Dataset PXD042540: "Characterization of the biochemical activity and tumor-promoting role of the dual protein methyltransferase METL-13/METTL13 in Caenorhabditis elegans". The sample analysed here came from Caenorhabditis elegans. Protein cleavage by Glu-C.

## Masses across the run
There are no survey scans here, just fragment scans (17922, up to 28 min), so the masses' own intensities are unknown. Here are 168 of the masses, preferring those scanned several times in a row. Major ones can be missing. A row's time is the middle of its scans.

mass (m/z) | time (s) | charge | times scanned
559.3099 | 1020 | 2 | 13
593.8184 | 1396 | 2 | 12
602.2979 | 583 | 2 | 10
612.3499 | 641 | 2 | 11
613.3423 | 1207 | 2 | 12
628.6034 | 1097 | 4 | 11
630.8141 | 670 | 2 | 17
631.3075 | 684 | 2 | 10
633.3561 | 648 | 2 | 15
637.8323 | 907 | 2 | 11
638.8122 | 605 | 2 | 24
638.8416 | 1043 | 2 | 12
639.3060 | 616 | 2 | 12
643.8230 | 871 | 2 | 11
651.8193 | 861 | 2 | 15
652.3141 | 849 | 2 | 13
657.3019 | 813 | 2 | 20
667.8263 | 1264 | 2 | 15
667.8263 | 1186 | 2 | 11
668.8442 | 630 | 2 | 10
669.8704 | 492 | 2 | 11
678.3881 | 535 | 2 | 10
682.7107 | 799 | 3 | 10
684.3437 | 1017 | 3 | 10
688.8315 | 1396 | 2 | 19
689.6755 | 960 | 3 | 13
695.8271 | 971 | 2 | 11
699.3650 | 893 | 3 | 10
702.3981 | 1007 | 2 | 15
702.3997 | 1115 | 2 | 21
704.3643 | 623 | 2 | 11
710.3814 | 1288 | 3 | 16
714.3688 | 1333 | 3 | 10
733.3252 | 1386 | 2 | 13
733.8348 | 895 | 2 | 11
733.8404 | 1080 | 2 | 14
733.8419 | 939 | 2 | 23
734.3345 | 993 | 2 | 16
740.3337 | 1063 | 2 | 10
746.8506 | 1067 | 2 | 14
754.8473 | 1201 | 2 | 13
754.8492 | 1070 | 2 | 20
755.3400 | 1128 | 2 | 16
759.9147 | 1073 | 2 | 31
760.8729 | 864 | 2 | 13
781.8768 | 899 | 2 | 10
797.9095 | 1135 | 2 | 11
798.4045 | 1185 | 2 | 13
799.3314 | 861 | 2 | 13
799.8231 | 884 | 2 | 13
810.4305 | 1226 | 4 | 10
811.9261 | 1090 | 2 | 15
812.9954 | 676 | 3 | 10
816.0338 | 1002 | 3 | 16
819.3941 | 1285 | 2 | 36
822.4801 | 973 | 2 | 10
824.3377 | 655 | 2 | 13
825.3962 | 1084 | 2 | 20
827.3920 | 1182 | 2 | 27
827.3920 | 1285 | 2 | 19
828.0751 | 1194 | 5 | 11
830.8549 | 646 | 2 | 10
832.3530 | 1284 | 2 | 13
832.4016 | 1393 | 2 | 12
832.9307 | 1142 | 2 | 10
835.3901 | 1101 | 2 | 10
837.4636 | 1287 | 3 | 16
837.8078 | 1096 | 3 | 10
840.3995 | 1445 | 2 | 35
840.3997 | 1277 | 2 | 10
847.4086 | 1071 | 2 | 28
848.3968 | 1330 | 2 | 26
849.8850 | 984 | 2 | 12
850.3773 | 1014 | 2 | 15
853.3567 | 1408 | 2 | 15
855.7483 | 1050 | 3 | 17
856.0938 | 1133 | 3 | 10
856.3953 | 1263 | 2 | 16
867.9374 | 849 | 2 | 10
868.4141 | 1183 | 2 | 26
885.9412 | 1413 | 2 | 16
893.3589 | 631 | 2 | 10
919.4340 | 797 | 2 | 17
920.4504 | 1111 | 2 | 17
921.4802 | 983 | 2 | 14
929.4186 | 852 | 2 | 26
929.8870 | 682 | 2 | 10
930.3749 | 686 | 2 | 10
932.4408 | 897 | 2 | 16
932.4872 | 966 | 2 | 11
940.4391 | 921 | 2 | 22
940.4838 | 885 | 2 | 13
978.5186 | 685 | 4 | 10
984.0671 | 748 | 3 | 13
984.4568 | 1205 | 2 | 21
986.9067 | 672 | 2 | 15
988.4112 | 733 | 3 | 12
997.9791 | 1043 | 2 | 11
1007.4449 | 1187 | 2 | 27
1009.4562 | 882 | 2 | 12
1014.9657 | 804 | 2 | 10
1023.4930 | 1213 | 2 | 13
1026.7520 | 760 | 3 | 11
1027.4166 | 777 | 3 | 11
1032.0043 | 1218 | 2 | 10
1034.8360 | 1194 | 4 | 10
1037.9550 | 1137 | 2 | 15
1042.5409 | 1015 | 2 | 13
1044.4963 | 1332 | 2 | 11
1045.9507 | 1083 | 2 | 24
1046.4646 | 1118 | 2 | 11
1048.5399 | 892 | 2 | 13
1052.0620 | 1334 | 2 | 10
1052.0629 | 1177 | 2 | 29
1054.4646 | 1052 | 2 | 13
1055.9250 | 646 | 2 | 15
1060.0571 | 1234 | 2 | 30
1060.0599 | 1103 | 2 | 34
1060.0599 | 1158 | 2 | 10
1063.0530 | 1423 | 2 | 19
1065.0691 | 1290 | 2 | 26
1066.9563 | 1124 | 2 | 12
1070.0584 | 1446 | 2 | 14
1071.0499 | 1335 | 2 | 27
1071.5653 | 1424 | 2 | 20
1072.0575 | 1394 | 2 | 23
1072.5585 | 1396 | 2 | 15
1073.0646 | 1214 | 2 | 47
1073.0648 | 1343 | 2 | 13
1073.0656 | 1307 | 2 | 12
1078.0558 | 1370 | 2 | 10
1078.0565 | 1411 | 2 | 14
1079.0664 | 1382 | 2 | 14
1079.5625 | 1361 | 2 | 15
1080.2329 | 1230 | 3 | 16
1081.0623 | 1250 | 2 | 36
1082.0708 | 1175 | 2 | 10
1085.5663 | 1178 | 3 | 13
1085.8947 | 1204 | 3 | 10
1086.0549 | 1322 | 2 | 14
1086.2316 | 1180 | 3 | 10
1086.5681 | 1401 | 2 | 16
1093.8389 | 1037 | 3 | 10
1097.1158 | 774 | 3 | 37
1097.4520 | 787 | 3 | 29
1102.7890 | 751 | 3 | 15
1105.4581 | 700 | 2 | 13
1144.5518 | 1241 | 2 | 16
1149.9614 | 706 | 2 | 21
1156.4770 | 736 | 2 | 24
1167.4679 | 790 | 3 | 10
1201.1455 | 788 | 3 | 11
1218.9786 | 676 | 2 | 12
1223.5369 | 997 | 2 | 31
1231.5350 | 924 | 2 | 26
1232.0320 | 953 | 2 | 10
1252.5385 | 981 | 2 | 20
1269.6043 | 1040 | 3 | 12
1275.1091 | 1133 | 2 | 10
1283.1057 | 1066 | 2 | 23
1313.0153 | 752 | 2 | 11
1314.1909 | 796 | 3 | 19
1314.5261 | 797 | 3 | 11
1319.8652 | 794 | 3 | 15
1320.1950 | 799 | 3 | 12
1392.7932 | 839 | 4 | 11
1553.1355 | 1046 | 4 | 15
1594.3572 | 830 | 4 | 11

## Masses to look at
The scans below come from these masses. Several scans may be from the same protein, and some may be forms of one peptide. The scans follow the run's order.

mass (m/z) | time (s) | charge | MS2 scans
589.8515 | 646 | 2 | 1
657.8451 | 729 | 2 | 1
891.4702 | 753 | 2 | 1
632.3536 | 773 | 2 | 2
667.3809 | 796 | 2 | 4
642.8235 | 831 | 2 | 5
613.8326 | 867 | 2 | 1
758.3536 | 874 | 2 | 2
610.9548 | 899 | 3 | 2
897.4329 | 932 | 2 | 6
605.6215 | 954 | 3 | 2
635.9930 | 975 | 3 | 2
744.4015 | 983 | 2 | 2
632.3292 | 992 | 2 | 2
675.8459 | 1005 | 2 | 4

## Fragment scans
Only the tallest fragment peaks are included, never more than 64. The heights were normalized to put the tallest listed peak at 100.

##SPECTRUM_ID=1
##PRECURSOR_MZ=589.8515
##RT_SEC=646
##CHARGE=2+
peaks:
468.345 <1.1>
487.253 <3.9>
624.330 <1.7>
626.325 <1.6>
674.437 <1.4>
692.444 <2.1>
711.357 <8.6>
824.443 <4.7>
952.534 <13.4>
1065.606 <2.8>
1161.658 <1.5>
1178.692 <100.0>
Putative IDs:
#1 LIKISHPSQR	firm
Fragment ions:
y4+	487.253
y5+	624.330
y6+	711.357
y7+	824.443
y8+	952.534
y9+	1065.606
b6+	692.444
b6-H2O+	674.437

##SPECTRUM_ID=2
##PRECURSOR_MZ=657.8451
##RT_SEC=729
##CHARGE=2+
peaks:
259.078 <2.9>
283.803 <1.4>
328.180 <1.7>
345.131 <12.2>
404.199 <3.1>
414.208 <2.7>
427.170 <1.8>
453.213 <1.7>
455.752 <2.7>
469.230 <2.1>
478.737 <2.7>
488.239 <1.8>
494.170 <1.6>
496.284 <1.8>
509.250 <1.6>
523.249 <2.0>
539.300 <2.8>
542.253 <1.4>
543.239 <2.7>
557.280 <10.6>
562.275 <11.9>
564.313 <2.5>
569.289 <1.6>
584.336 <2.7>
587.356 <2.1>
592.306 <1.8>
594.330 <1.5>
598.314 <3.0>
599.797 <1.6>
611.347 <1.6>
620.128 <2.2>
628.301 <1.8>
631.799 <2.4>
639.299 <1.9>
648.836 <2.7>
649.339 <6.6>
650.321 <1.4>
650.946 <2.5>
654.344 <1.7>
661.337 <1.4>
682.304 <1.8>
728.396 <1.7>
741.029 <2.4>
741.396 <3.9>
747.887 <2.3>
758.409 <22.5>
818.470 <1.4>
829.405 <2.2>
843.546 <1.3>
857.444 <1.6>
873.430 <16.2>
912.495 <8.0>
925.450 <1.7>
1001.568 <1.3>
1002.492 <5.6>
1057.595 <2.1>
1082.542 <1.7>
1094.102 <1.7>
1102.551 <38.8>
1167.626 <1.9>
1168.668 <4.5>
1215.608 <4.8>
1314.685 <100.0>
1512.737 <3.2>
Putative IDs:
#1 VITQDPVSAKQE	firm
Fragment ions:
y5+	562.275
y7+	758.409
y8+	873.430
y10+	1102.551
y11+	1215.608
b6+	654.344
b11+	1167.626
y11-NH3++	599.797
precursor-H2O++	648.836
precursor-NH3++	649.339
precursor+	1314.685
PVSAKQ internal	611.347

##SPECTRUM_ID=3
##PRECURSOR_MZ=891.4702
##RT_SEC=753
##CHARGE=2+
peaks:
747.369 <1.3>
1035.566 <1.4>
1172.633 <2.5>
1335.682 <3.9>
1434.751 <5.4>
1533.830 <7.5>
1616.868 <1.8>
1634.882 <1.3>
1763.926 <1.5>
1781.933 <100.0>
Putative IDs:
#1 GAGVVTSRAHVHYVVTE	good
Fragment ions:
y6+	747.369
b11+	1035.566
b12+	1172.633
b13+	1335.682
b14+	1434.751
b15+	1533.830
b16+	1634.882
b16-H2O+	1616.868
precursor+	1781.933

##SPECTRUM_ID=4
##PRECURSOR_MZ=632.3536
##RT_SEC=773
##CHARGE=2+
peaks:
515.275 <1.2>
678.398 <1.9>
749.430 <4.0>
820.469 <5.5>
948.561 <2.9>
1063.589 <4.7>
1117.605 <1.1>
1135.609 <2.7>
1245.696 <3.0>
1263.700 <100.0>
Putative IDs:
#1 SLDKAAFDRLK	firm
Fragment ions:
y5+	678.398
y6+	749.430
y7+	820.469
y8+	948.561
y9+	1063.589
b5+	515.275
b10+	1117.605
precursor+	1263.700

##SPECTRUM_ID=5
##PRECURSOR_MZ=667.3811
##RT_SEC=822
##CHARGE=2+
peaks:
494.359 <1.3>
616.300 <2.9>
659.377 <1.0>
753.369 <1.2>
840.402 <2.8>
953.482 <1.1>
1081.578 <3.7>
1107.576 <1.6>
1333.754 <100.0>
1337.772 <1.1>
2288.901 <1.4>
Putative IDs:
#1 [+26.0157]-LIKISHPSQRE	speculative
Fragment ions:
y5+	616.300
y6+	753.369
y7+	840.402
y8+	953.482
y9+	1081.578
precursor+	1333.754

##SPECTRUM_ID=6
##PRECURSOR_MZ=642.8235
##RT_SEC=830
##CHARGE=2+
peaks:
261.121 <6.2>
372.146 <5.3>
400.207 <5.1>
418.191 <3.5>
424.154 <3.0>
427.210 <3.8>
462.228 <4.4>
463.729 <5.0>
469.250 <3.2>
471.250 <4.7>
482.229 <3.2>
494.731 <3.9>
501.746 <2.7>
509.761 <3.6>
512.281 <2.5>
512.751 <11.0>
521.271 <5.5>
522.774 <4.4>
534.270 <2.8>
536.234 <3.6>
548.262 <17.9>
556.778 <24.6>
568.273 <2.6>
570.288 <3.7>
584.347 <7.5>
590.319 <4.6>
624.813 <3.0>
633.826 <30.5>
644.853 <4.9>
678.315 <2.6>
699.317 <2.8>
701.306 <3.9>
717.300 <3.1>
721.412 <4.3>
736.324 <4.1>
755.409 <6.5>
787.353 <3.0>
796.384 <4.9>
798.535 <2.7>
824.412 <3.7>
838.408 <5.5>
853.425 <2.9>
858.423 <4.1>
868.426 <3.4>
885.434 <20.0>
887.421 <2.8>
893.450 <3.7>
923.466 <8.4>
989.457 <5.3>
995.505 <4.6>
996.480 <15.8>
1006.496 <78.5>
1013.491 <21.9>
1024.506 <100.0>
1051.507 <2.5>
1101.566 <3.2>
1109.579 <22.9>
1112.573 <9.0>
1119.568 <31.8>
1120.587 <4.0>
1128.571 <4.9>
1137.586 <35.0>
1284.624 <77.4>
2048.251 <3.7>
Putative IDs:
#1 TAVQALHDSTIE	firm
Fragment ions:
y6+	701.306
y8+	885.434
y9+	1013.491
y10+	1112.573
y10++	556.778
b5+	471.250
b6+	584.347
b7+	721.412
b9+	923.466
b9++	462.228
b10+	1024.506
b10++	512.751
b11+	1137.586
y7-H2O+	796.384
y9-NH3+	996.480
y10-NH3++	548.262
b10-H2O+	1006.496
b11-H2O+	1119.568
precursor-H2O++	633.826

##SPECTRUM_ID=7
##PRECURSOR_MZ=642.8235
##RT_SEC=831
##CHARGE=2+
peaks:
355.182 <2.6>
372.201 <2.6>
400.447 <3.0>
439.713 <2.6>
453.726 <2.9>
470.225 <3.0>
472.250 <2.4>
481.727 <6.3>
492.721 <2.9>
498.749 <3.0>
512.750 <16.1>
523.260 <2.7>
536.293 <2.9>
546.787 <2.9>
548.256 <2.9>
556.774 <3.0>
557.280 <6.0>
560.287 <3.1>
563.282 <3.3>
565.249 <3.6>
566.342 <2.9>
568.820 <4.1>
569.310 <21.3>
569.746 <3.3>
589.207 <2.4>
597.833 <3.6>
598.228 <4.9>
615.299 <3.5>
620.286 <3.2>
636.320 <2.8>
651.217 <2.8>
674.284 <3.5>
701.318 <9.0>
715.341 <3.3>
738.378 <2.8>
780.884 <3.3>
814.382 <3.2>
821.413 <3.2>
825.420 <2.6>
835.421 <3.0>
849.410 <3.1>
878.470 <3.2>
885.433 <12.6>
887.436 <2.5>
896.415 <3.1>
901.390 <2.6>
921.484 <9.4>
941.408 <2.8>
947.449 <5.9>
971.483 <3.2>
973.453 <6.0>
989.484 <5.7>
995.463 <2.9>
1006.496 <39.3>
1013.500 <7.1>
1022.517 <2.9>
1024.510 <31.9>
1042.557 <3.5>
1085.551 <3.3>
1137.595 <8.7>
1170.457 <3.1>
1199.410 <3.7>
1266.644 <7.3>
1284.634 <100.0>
The same precursor as scan 6 and at about the same time. The peaks in common include that scan's b10+, b10++, b11+, y6+, y8+, y9+ and y10++.
Putative IDs:
#1 TAVQALHDSTIE	firm
Fragment ions:
y6+	701.318
y7+	814.382
y8+	885.433
y9+	1013.500
y10++	556.774
b10+	1024.510
b10++	512.750
b11+	1137.595
y9-H2O+	995.463
b9-NH3++	453.726
b10-H2O+	1006.496
b11-H2O++	560.287

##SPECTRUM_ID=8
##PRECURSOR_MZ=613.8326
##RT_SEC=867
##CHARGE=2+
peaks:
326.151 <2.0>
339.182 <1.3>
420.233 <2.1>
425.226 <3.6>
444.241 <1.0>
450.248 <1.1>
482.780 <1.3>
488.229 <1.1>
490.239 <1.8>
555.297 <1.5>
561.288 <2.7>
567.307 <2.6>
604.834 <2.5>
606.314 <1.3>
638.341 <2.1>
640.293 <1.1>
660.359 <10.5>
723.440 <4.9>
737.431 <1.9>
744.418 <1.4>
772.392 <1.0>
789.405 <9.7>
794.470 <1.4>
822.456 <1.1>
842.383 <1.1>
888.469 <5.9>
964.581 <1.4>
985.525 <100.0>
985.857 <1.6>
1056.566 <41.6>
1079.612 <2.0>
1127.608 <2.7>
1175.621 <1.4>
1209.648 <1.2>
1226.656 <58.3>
Putative IDs:
#1 VAAPVEVAKVDE	firm
Fragment ions:
y5+	561.288
y6+	660.359
y7+	789.405
y8+	888.469
y9+	985.525
y10+	1056.566
y11+	1127.608
b6+	567.307
b8+	737.431
b10+	964.581
b11+	1079.612
y11-H2O++	555.297
precursor-H2O++	604.834

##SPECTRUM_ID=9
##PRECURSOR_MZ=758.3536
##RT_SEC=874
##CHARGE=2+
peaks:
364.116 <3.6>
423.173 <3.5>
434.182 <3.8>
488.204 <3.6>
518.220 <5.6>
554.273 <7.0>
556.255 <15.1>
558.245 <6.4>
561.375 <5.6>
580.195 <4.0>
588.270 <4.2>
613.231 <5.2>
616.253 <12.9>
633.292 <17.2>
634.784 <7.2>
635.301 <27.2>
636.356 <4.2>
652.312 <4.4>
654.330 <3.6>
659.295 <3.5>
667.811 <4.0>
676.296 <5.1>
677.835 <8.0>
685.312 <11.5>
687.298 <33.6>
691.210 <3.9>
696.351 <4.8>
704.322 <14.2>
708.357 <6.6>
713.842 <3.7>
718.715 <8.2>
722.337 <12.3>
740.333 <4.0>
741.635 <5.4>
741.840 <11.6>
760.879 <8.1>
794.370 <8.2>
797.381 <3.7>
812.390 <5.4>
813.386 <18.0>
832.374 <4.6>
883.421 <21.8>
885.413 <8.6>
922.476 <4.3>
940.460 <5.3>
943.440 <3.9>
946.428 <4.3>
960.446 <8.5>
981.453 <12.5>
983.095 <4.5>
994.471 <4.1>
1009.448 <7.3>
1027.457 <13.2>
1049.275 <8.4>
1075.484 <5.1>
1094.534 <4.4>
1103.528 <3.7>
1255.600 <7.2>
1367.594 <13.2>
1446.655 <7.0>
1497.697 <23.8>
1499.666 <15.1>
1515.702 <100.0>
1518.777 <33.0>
Putative IDs:
#1 SYGNITSAKVMTDE	good
Fragment ions:
y6+	722.337
y9+	981.453
y10+	1094.534
b8+	794.370
b9+	922.476
y6-H2O+	704.322
b5-NH3+	518.220
precursor+	1515.702

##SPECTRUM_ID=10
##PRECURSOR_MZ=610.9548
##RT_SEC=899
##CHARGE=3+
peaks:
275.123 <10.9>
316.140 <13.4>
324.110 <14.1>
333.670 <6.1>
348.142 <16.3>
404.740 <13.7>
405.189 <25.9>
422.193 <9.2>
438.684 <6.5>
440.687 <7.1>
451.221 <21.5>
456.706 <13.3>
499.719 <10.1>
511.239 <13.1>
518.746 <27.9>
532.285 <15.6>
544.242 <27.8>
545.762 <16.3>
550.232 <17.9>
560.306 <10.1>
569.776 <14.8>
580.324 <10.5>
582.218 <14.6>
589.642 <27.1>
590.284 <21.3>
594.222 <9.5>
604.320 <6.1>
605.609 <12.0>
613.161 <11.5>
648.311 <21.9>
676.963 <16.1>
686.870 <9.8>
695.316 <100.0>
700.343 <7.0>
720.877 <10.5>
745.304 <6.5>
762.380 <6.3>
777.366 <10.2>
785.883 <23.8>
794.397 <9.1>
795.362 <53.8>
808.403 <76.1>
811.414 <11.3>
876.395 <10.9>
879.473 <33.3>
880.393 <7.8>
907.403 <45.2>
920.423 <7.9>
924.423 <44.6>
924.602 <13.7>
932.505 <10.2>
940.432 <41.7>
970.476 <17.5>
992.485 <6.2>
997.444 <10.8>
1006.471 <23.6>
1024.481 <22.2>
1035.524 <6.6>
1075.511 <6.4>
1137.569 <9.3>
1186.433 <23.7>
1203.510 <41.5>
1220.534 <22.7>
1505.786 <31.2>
Putative IDs:
#1 HIEAPM[+15.9949]IVEPVHAENE	good
Fragment ions:
y7+	795.362
y8+	924.423
b4+	451.221
b6+	695.316
b7+	808.403
b13++	720.877
y5-NH3+	582.218
y7-H2O+	777.366
PVHAEN internal	648.311

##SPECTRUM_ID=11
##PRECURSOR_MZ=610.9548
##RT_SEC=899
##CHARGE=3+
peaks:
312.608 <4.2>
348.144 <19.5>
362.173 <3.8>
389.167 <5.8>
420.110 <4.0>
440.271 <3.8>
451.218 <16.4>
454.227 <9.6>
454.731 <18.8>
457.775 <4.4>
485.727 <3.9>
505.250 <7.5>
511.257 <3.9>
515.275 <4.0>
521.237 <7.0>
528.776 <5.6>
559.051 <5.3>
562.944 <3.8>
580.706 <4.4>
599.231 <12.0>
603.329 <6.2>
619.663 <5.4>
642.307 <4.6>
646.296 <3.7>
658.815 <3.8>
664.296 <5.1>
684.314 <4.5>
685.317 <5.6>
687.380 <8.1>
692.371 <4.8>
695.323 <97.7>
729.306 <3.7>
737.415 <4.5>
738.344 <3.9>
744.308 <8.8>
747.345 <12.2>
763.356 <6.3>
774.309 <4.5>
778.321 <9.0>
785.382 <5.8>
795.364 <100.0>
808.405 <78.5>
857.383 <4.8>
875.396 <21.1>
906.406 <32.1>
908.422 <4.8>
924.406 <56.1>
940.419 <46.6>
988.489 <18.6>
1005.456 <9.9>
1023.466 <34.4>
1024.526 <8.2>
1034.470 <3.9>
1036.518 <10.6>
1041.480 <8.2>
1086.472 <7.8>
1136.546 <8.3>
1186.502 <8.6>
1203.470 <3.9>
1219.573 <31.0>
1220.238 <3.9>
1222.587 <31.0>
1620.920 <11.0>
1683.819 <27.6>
Same precursor as scan 10 and at about the same time. Shared peaks include scan 10's b6+, b7+, y7+ and y8+.
Putative IDs:
#1 HIEAPM[+15.9949]IVEPVHAENE	firm
Fragment ions:
y5+	599.231
y7+	795.364
y8+	924.406
y9+	1023.466
y10+	1136.546
y11++	642.307
b6+	695.323
b7+	808.405
b9+	1036.518
b14++	785.382
b15+	1683.819
y8-H2O+	906.406
y9-H2O+	1005.456

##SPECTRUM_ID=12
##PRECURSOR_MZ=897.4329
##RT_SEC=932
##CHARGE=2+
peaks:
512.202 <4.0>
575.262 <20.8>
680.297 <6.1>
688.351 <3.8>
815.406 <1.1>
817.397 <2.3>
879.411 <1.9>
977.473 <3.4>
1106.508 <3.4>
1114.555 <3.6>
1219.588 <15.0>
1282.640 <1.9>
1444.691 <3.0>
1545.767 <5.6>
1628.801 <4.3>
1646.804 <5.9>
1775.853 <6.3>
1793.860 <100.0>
Putative IDs:
#1 SHDTAPAPTVEIPQTTE	firm
Fragment ions:
y5+	575.262
y6+	688.351
y7+	817.397
y10+	1114.555
y12+	1282.640
b5+	512.202
b7+	680.297
b10+	977.473
b11+	1106.508
b12+	1219.588
b14+	1444.691
b15+	1545.767
b16+	1646.804
b16-H2O+	1628.801
b16-NH3++	815.406

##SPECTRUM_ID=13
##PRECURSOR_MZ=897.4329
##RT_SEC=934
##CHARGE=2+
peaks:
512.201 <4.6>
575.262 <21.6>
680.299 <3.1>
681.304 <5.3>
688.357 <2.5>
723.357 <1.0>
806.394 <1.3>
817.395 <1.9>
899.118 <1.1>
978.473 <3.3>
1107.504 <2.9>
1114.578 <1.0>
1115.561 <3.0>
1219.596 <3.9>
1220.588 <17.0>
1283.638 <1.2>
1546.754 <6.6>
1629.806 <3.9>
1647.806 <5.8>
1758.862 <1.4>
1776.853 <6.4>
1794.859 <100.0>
Same precursor as scan 12 and at about the same time. Recurring here: scan 12's b5+, b7+, b12+, y5+, y6+, y7+ and y10+.
Putative IDs:
#1 SHDTAPAPTVEIPQTTE	good
Fragment ions:
y5+	575.262
y6+	688.357
y7+	817.395
y10+	1114.578
b5+	512.201
b7+	680.299
b12+	1219.596
b16-NH3+	1629.806

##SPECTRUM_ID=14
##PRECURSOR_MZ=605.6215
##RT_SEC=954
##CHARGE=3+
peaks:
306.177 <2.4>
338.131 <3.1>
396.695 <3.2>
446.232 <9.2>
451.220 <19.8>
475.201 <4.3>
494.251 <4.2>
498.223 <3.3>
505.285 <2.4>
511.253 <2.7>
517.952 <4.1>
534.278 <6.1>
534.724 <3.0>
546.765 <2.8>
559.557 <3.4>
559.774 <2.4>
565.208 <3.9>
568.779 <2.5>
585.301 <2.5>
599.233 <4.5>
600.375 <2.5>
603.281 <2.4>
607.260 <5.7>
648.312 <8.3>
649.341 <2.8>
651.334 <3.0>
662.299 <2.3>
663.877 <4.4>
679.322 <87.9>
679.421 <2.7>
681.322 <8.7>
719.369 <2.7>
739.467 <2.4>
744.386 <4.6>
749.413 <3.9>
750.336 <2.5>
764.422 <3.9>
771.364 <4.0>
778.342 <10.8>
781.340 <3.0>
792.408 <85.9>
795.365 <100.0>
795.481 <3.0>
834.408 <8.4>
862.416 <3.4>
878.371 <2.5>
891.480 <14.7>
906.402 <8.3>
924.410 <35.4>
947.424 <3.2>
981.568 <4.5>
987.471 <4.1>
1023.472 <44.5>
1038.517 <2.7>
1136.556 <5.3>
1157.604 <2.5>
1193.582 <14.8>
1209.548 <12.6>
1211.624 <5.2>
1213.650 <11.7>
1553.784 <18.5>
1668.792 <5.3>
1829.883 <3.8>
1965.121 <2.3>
Against scan 10, this peptide measures about 16.00 Da lighter. Recurring here: that scan's y7+ and y8+. Moved by the same mass: that scan's b6+ to 679.322, b7+ to 792.408.
Putative IDs:
#1 HIEAPMIVEPVHAENE	good
Fragment ions:
y5+	599.233
y7+	795.365
y8+	924.410
y9+	1023.472
y10+	1136.556
y10++	568.779
b6+	679.322
b7+	792.408
b8+	891.480
b14+	1553.784
b15++	834.408
y7-NH3+	778.342
y8-H2O+	906.402
y10-H2O++	559.774
PVHAEN internal	648.312

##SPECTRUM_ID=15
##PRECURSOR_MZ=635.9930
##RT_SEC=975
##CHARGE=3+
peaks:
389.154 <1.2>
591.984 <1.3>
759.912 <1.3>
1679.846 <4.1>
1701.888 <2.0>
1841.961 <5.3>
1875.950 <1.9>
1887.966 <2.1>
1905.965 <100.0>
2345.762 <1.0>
Putative IDs:
#1 [+26.0157]-SLDKAAFDRLKVM[+15.9949]PSAD	speculative
Fragment ions:
y15+	1679.846
b15+	1701.888
precursor+	1905.965

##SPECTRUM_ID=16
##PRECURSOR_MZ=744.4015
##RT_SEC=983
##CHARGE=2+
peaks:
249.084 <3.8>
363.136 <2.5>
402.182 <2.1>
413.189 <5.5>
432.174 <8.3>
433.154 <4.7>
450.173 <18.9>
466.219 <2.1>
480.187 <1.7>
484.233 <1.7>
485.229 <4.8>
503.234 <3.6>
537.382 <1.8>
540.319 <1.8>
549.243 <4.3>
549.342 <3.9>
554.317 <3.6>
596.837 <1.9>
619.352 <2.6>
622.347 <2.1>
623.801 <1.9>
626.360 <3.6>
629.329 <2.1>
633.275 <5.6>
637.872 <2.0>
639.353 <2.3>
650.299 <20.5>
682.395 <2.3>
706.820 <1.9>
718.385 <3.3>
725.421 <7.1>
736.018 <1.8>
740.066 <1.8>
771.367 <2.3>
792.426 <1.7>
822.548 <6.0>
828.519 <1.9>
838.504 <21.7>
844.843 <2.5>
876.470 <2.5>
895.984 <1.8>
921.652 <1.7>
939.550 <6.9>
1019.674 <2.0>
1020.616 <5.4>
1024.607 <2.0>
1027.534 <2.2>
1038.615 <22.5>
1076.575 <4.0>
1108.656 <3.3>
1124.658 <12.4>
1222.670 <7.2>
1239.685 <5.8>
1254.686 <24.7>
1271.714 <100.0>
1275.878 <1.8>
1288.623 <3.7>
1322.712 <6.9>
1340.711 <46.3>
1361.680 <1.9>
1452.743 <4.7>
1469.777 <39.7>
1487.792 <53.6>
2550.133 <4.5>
Putative IDs:
#1 SEPVAKLITVSNTE	firm
Fragment ions:
y5+	549.243
y6+	650.299
y8+	876.470
y12+	1271.714
b5+	484.233
b7+	725.421
b8+	838.504
b9+	939.550
b10+	1038.615
b12+	1239.685
y4-H2O+	432.174
y4-NH3+	433.154
y6-NH3+	633.275
y12-NH3+	1254.686
b10-H2O+	1020.616
b11-H2O++	554.317
b12-NH3+	1222.670
b13-H2O+	1322.712
precursor+	1487.792

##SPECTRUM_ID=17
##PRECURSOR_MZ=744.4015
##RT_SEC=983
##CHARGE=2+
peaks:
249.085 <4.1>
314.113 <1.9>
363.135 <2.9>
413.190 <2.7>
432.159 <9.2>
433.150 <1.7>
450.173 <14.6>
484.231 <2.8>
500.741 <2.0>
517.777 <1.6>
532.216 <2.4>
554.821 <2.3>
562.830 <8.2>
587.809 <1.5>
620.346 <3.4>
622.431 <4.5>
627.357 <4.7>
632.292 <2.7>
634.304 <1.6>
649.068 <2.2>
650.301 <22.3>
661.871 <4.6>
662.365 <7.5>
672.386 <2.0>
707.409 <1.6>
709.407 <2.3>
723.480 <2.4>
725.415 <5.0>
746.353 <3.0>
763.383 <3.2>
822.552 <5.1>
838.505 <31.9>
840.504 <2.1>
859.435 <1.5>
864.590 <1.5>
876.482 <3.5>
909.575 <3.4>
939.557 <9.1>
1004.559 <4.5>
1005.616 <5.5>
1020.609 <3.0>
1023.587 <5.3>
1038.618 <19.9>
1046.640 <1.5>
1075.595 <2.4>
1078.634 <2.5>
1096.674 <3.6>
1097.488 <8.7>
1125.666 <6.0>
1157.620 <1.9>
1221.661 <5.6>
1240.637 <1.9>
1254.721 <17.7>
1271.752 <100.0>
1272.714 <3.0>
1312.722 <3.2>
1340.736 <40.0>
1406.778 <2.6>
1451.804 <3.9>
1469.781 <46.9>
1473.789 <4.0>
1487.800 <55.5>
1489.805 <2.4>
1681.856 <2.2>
Same precursor as scan 16 and at about the same time. The peaks in common include that scan's b5+, b7+, b8+, b9+, b10+, y6+ and y8+.
Putative IDs:
#1 SEPVAKLITVSNTE	firm
Fragment ions:
y6+	650.301
y7+	763.383
y8+	876.482
y9+	1004.559
y10+	1075.595
b5+	484.231
b7+	725.415
b8+	838.505
b9+	939.557
b10+	1038.618
b11+	1125.666
b12++	620.346
b13+	1340.736
y4-NH3+	433.150
y5-NH3+	532.216
y6-H2O+	632.292
y7-NH3+	746.353
y8-NH3+	859.435
y11-NH3+	1157.620
y12-H2O++	627.357
b7-H2O+	707.409
b10-H2O+	1020.609
b11-NH3++	554.821
b12-H2O+	1221.661
b13-H2O++	661.871
b13-NH3++	662.365
precursor+	1487.800
PVAKLI internal	622.431

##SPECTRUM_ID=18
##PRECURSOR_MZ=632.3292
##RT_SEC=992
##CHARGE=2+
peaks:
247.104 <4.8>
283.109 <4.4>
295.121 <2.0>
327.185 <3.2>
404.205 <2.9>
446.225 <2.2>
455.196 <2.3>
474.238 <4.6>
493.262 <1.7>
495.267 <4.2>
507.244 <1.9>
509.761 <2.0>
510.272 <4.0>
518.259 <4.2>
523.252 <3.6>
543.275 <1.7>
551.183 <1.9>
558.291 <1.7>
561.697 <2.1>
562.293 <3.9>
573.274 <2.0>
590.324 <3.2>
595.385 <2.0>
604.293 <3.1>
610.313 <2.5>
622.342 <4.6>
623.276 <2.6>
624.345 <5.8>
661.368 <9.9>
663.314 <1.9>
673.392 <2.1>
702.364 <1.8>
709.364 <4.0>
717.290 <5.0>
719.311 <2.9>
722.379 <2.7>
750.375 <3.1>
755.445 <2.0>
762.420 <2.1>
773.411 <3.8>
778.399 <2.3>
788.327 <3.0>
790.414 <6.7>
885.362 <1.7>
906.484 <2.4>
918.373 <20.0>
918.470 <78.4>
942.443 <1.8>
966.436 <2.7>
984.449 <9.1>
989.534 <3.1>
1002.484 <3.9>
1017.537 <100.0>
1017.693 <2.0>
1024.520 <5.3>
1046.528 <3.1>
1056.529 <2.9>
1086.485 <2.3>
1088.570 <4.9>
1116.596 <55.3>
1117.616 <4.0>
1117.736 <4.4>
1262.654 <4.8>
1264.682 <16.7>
Putative IDs:
#1 APAPPQVEQVVE	firm
Fragment ions:
y6+	702.364
y9+	1024.520
b6+	562.293
b7+	661.368
b8+	790.414
b9+	918.470
b10+	1017.537
b11+	1116.596
a10+	989.534

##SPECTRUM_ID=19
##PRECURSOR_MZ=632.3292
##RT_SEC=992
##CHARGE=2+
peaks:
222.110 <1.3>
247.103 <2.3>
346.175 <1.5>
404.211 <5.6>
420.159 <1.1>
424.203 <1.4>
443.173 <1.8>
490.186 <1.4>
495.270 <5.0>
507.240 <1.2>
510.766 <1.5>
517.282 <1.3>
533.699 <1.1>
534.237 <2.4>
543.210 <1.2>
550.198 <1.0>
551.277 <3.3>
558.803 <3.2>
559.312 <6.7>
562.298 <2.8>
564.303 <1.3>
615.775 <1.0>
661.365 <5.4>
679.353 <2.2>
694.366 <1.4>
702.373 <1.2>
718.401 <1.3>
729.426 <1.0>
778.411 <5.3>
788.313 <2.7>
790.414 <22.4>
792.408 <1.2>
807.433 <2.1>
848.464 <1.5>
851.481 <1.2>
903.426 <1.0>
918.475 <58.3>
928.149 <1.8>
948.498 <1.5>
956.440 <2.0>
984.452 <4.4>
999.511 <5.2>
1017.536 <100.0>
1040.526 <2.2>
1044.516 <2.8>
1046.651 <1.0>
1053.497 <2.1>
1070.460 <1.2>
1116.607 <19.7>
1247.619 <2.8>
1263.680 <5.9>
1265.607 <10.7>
Same precursor as scan 18 and at about the same time. Shared peaks include that scan's b6+, b7+, b8+, b9+, b10+, b11+ and y6+.
Putative IDs:
#1 APAPPQVEQVVE	firm
Fragment ions:
y6+	702.373
b6+	562.298
b7+	661.365
b8+	790.414
b9+	918.475
b10+	1017.536
b11+	1116.607
b10-H2O+	999.511

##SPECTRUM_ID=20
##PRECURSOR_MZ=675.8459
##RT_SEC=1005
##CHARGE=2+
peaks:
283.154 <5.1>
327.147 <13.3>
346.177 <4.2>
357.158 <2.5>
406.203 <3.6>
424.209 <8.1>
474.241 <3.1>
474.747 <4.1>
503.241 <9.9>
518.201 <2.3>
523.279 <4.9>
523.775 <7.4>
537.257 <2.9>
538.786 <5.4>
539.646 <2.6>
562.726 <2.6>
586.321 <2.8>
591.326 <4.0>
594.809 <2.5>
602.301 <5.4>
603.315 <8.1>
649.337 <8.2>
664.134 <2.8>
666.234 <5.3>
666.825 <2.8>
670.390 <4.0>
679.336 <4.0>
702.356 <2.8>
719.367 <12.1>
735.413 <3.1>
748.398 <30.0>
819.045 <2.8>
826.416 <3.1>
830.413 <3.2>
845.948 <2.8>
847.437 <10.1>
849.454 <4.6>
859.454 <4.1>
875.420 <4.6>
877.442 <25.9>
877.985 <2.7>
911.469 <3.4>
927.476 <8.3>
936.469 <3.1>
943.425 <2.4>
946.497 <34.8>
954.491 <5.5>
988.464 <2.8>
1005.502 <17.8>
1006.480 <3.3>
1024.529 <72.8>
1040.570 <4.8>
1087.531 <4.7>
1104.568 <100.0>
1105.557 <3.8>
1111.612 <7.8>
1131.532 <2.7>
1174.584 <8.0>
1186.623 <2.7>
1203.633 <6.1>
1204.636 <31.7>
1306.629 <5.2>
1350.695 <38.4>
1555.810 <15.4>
Relative to scan 18, this peptide measures about 87.03 Da heavier. The peaks in common include scan 18's y9+. Moved by the same mass: scan 18's b6+ to 649.337 (b7+ here), b7+ to 748.398 (b8+ here), b8+ to 877.442 (b9+ here), b9+ to 1005.502 (b10+ here), b10+ to 1104.568 (b11+ here).
Putative IDs:
#1 SAPAPPQVEQVVE	firm
Fragment ions:
y8+	927.476
y9+	1024.529
b7+	649.337
b8+	748.398
b9+	877.442
b10+	1005.502
b11+	1104.568
b12+	1203.633
b5-H2O+	406.203
b10-NH3+	988.464
b11-NH3+	1087.531
b12-NH3+	1186.623
precursor+	1350.695
PPQVEQ internal	679.336

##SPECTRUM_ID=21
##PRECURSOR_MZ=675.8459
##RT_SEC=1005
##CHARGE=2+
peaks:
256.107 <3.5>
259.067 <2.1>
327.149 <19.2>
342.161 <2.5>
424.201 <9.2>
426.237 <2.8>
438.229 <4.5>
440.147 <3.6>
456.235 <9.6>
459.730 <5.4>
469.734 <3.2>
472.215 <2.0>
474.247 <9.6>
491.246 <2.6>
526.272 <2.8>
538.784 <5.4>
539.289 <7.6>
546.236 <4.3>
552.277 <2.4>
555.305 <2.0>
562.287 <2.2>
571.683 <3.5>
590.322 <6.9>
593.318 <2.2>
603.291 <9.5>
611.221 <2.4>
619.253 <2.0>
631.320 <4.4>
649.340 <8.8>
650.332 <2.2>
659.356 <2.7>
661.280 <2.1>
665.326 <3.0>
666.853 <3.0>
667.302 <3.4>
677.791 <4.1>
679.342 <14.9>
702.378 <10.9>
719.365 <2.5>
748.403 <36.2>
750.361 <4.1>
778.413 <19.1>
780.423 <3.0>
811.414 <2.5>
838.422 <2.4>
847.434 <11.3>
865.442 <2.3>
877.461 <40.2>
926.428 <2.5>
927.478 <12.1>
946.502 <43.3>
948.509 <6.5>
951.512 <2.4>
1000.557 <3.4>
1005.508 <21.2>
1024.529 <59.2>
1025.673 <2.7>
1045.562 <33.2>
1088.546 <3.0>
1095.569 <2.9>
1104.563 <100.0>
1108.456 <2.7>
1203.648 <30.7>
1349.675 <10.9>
Same precursor as scan 20 and at about the same time. The peaks in common include that scan's b7+, b8+, b10+, b11+, b12+, y8+ and y9+.
Putative IDs:
#1 SAPAPPQVEQVVE	firm
Fragment ions:
y4+	474.247
y5+	603.291
y6+	702.378
y8+	927.478
y9+	1024.529
y10+	1095.569
b7+	649.340
b8+	748.403
b10+	1005.508
b11+	1104.563
b12+	1203.648
b7-H2O+	631.320
precursor-H2O++	666.853
PPQVEQ internal	679.342

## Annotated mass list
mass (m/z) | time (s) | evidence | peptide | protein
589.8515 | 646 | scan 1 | LIKISHPSQR | acer-1
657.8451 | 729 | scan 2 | VITQDPVSAKQE | Nucleolar protein 16 (A0A4V0IKJ7)
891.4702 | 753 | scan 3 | GAGVVTSRAHVHYVVTE | acer-1
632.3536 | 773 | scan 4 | SLDKAAFDRLK | acer-1
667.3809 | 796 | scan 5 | [+26.0157]-LIKISHPSQRE (only a guess) | acer-1, if the peptide is right
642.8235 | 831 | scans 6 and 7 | TAVQALHDSTIE | Polyadenylate-binding protein (Q17350)
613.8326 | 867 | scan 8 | VAAPVEVAKVDE | Nucleolar protein 16 (A0A4V0IKJ7)
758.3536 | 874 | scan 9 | SYGNITSAKVMTDE | Polyadenylate-binding protein (Q17350)
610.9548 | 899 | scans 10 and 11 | HIEAPM[+15.9949]IVEPVHAENE | Nucleolar protein 16 (A0A4V0IKJ7)
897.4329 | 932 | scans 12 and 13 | SHDTAPAPTVEIPQTTE | Nucleolar protein 16 (A0A4V0IKJ7)
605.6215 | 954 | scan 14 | HIEAPMIVEPVHAENE | Nucleolar protein 16 (A0A4V0IKJ7)
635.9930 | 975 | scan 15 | [+26.0157]-SLDKAAFDRLKVM[+15.9949]PSAD (only a guess) | acer-1, if the peptide is right
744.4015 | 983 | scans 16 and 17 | SEPVAKLITVSNTE | Nucleolar protein 16 (A0A4V0IKJ7)
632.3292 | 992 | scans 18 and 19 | APAPPQVEQVVE | Nucleolar protein 16 (A0A4V0IKJ7)
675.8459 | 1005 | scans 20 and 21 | SAPAPPQVEQVVE | Nucleolar protein 16 (A0A4V0IKJ7)

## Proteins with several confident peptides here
- Scans 1, 3 and 4: 3 peptides of Acetyl-CoA hydrolase (acer-1, Q18599). These scans cover residues 410-426, 444-453 and 455-465 of its 471 residues. Scans 5 and 15 may belong here too.
- Scans 2, 8, 10, 11, 12, 13, 14, 16, 17, 18, 19, 20 and 21: 7 peptides of Nucleolar protein 16 (CELE_F49E2.5, A0A4V0IKJ7). These scans cover residues 399-411, 470-481, 628-641, 661-672, 845-860 and 1020-1036 of its 1316 residues.
- Scans 6, 7 and 9: 2 peptides of Polyadenylate-binding protein (Q17350). These scans cover residues 267-278 and 339-352 of its 646 residues.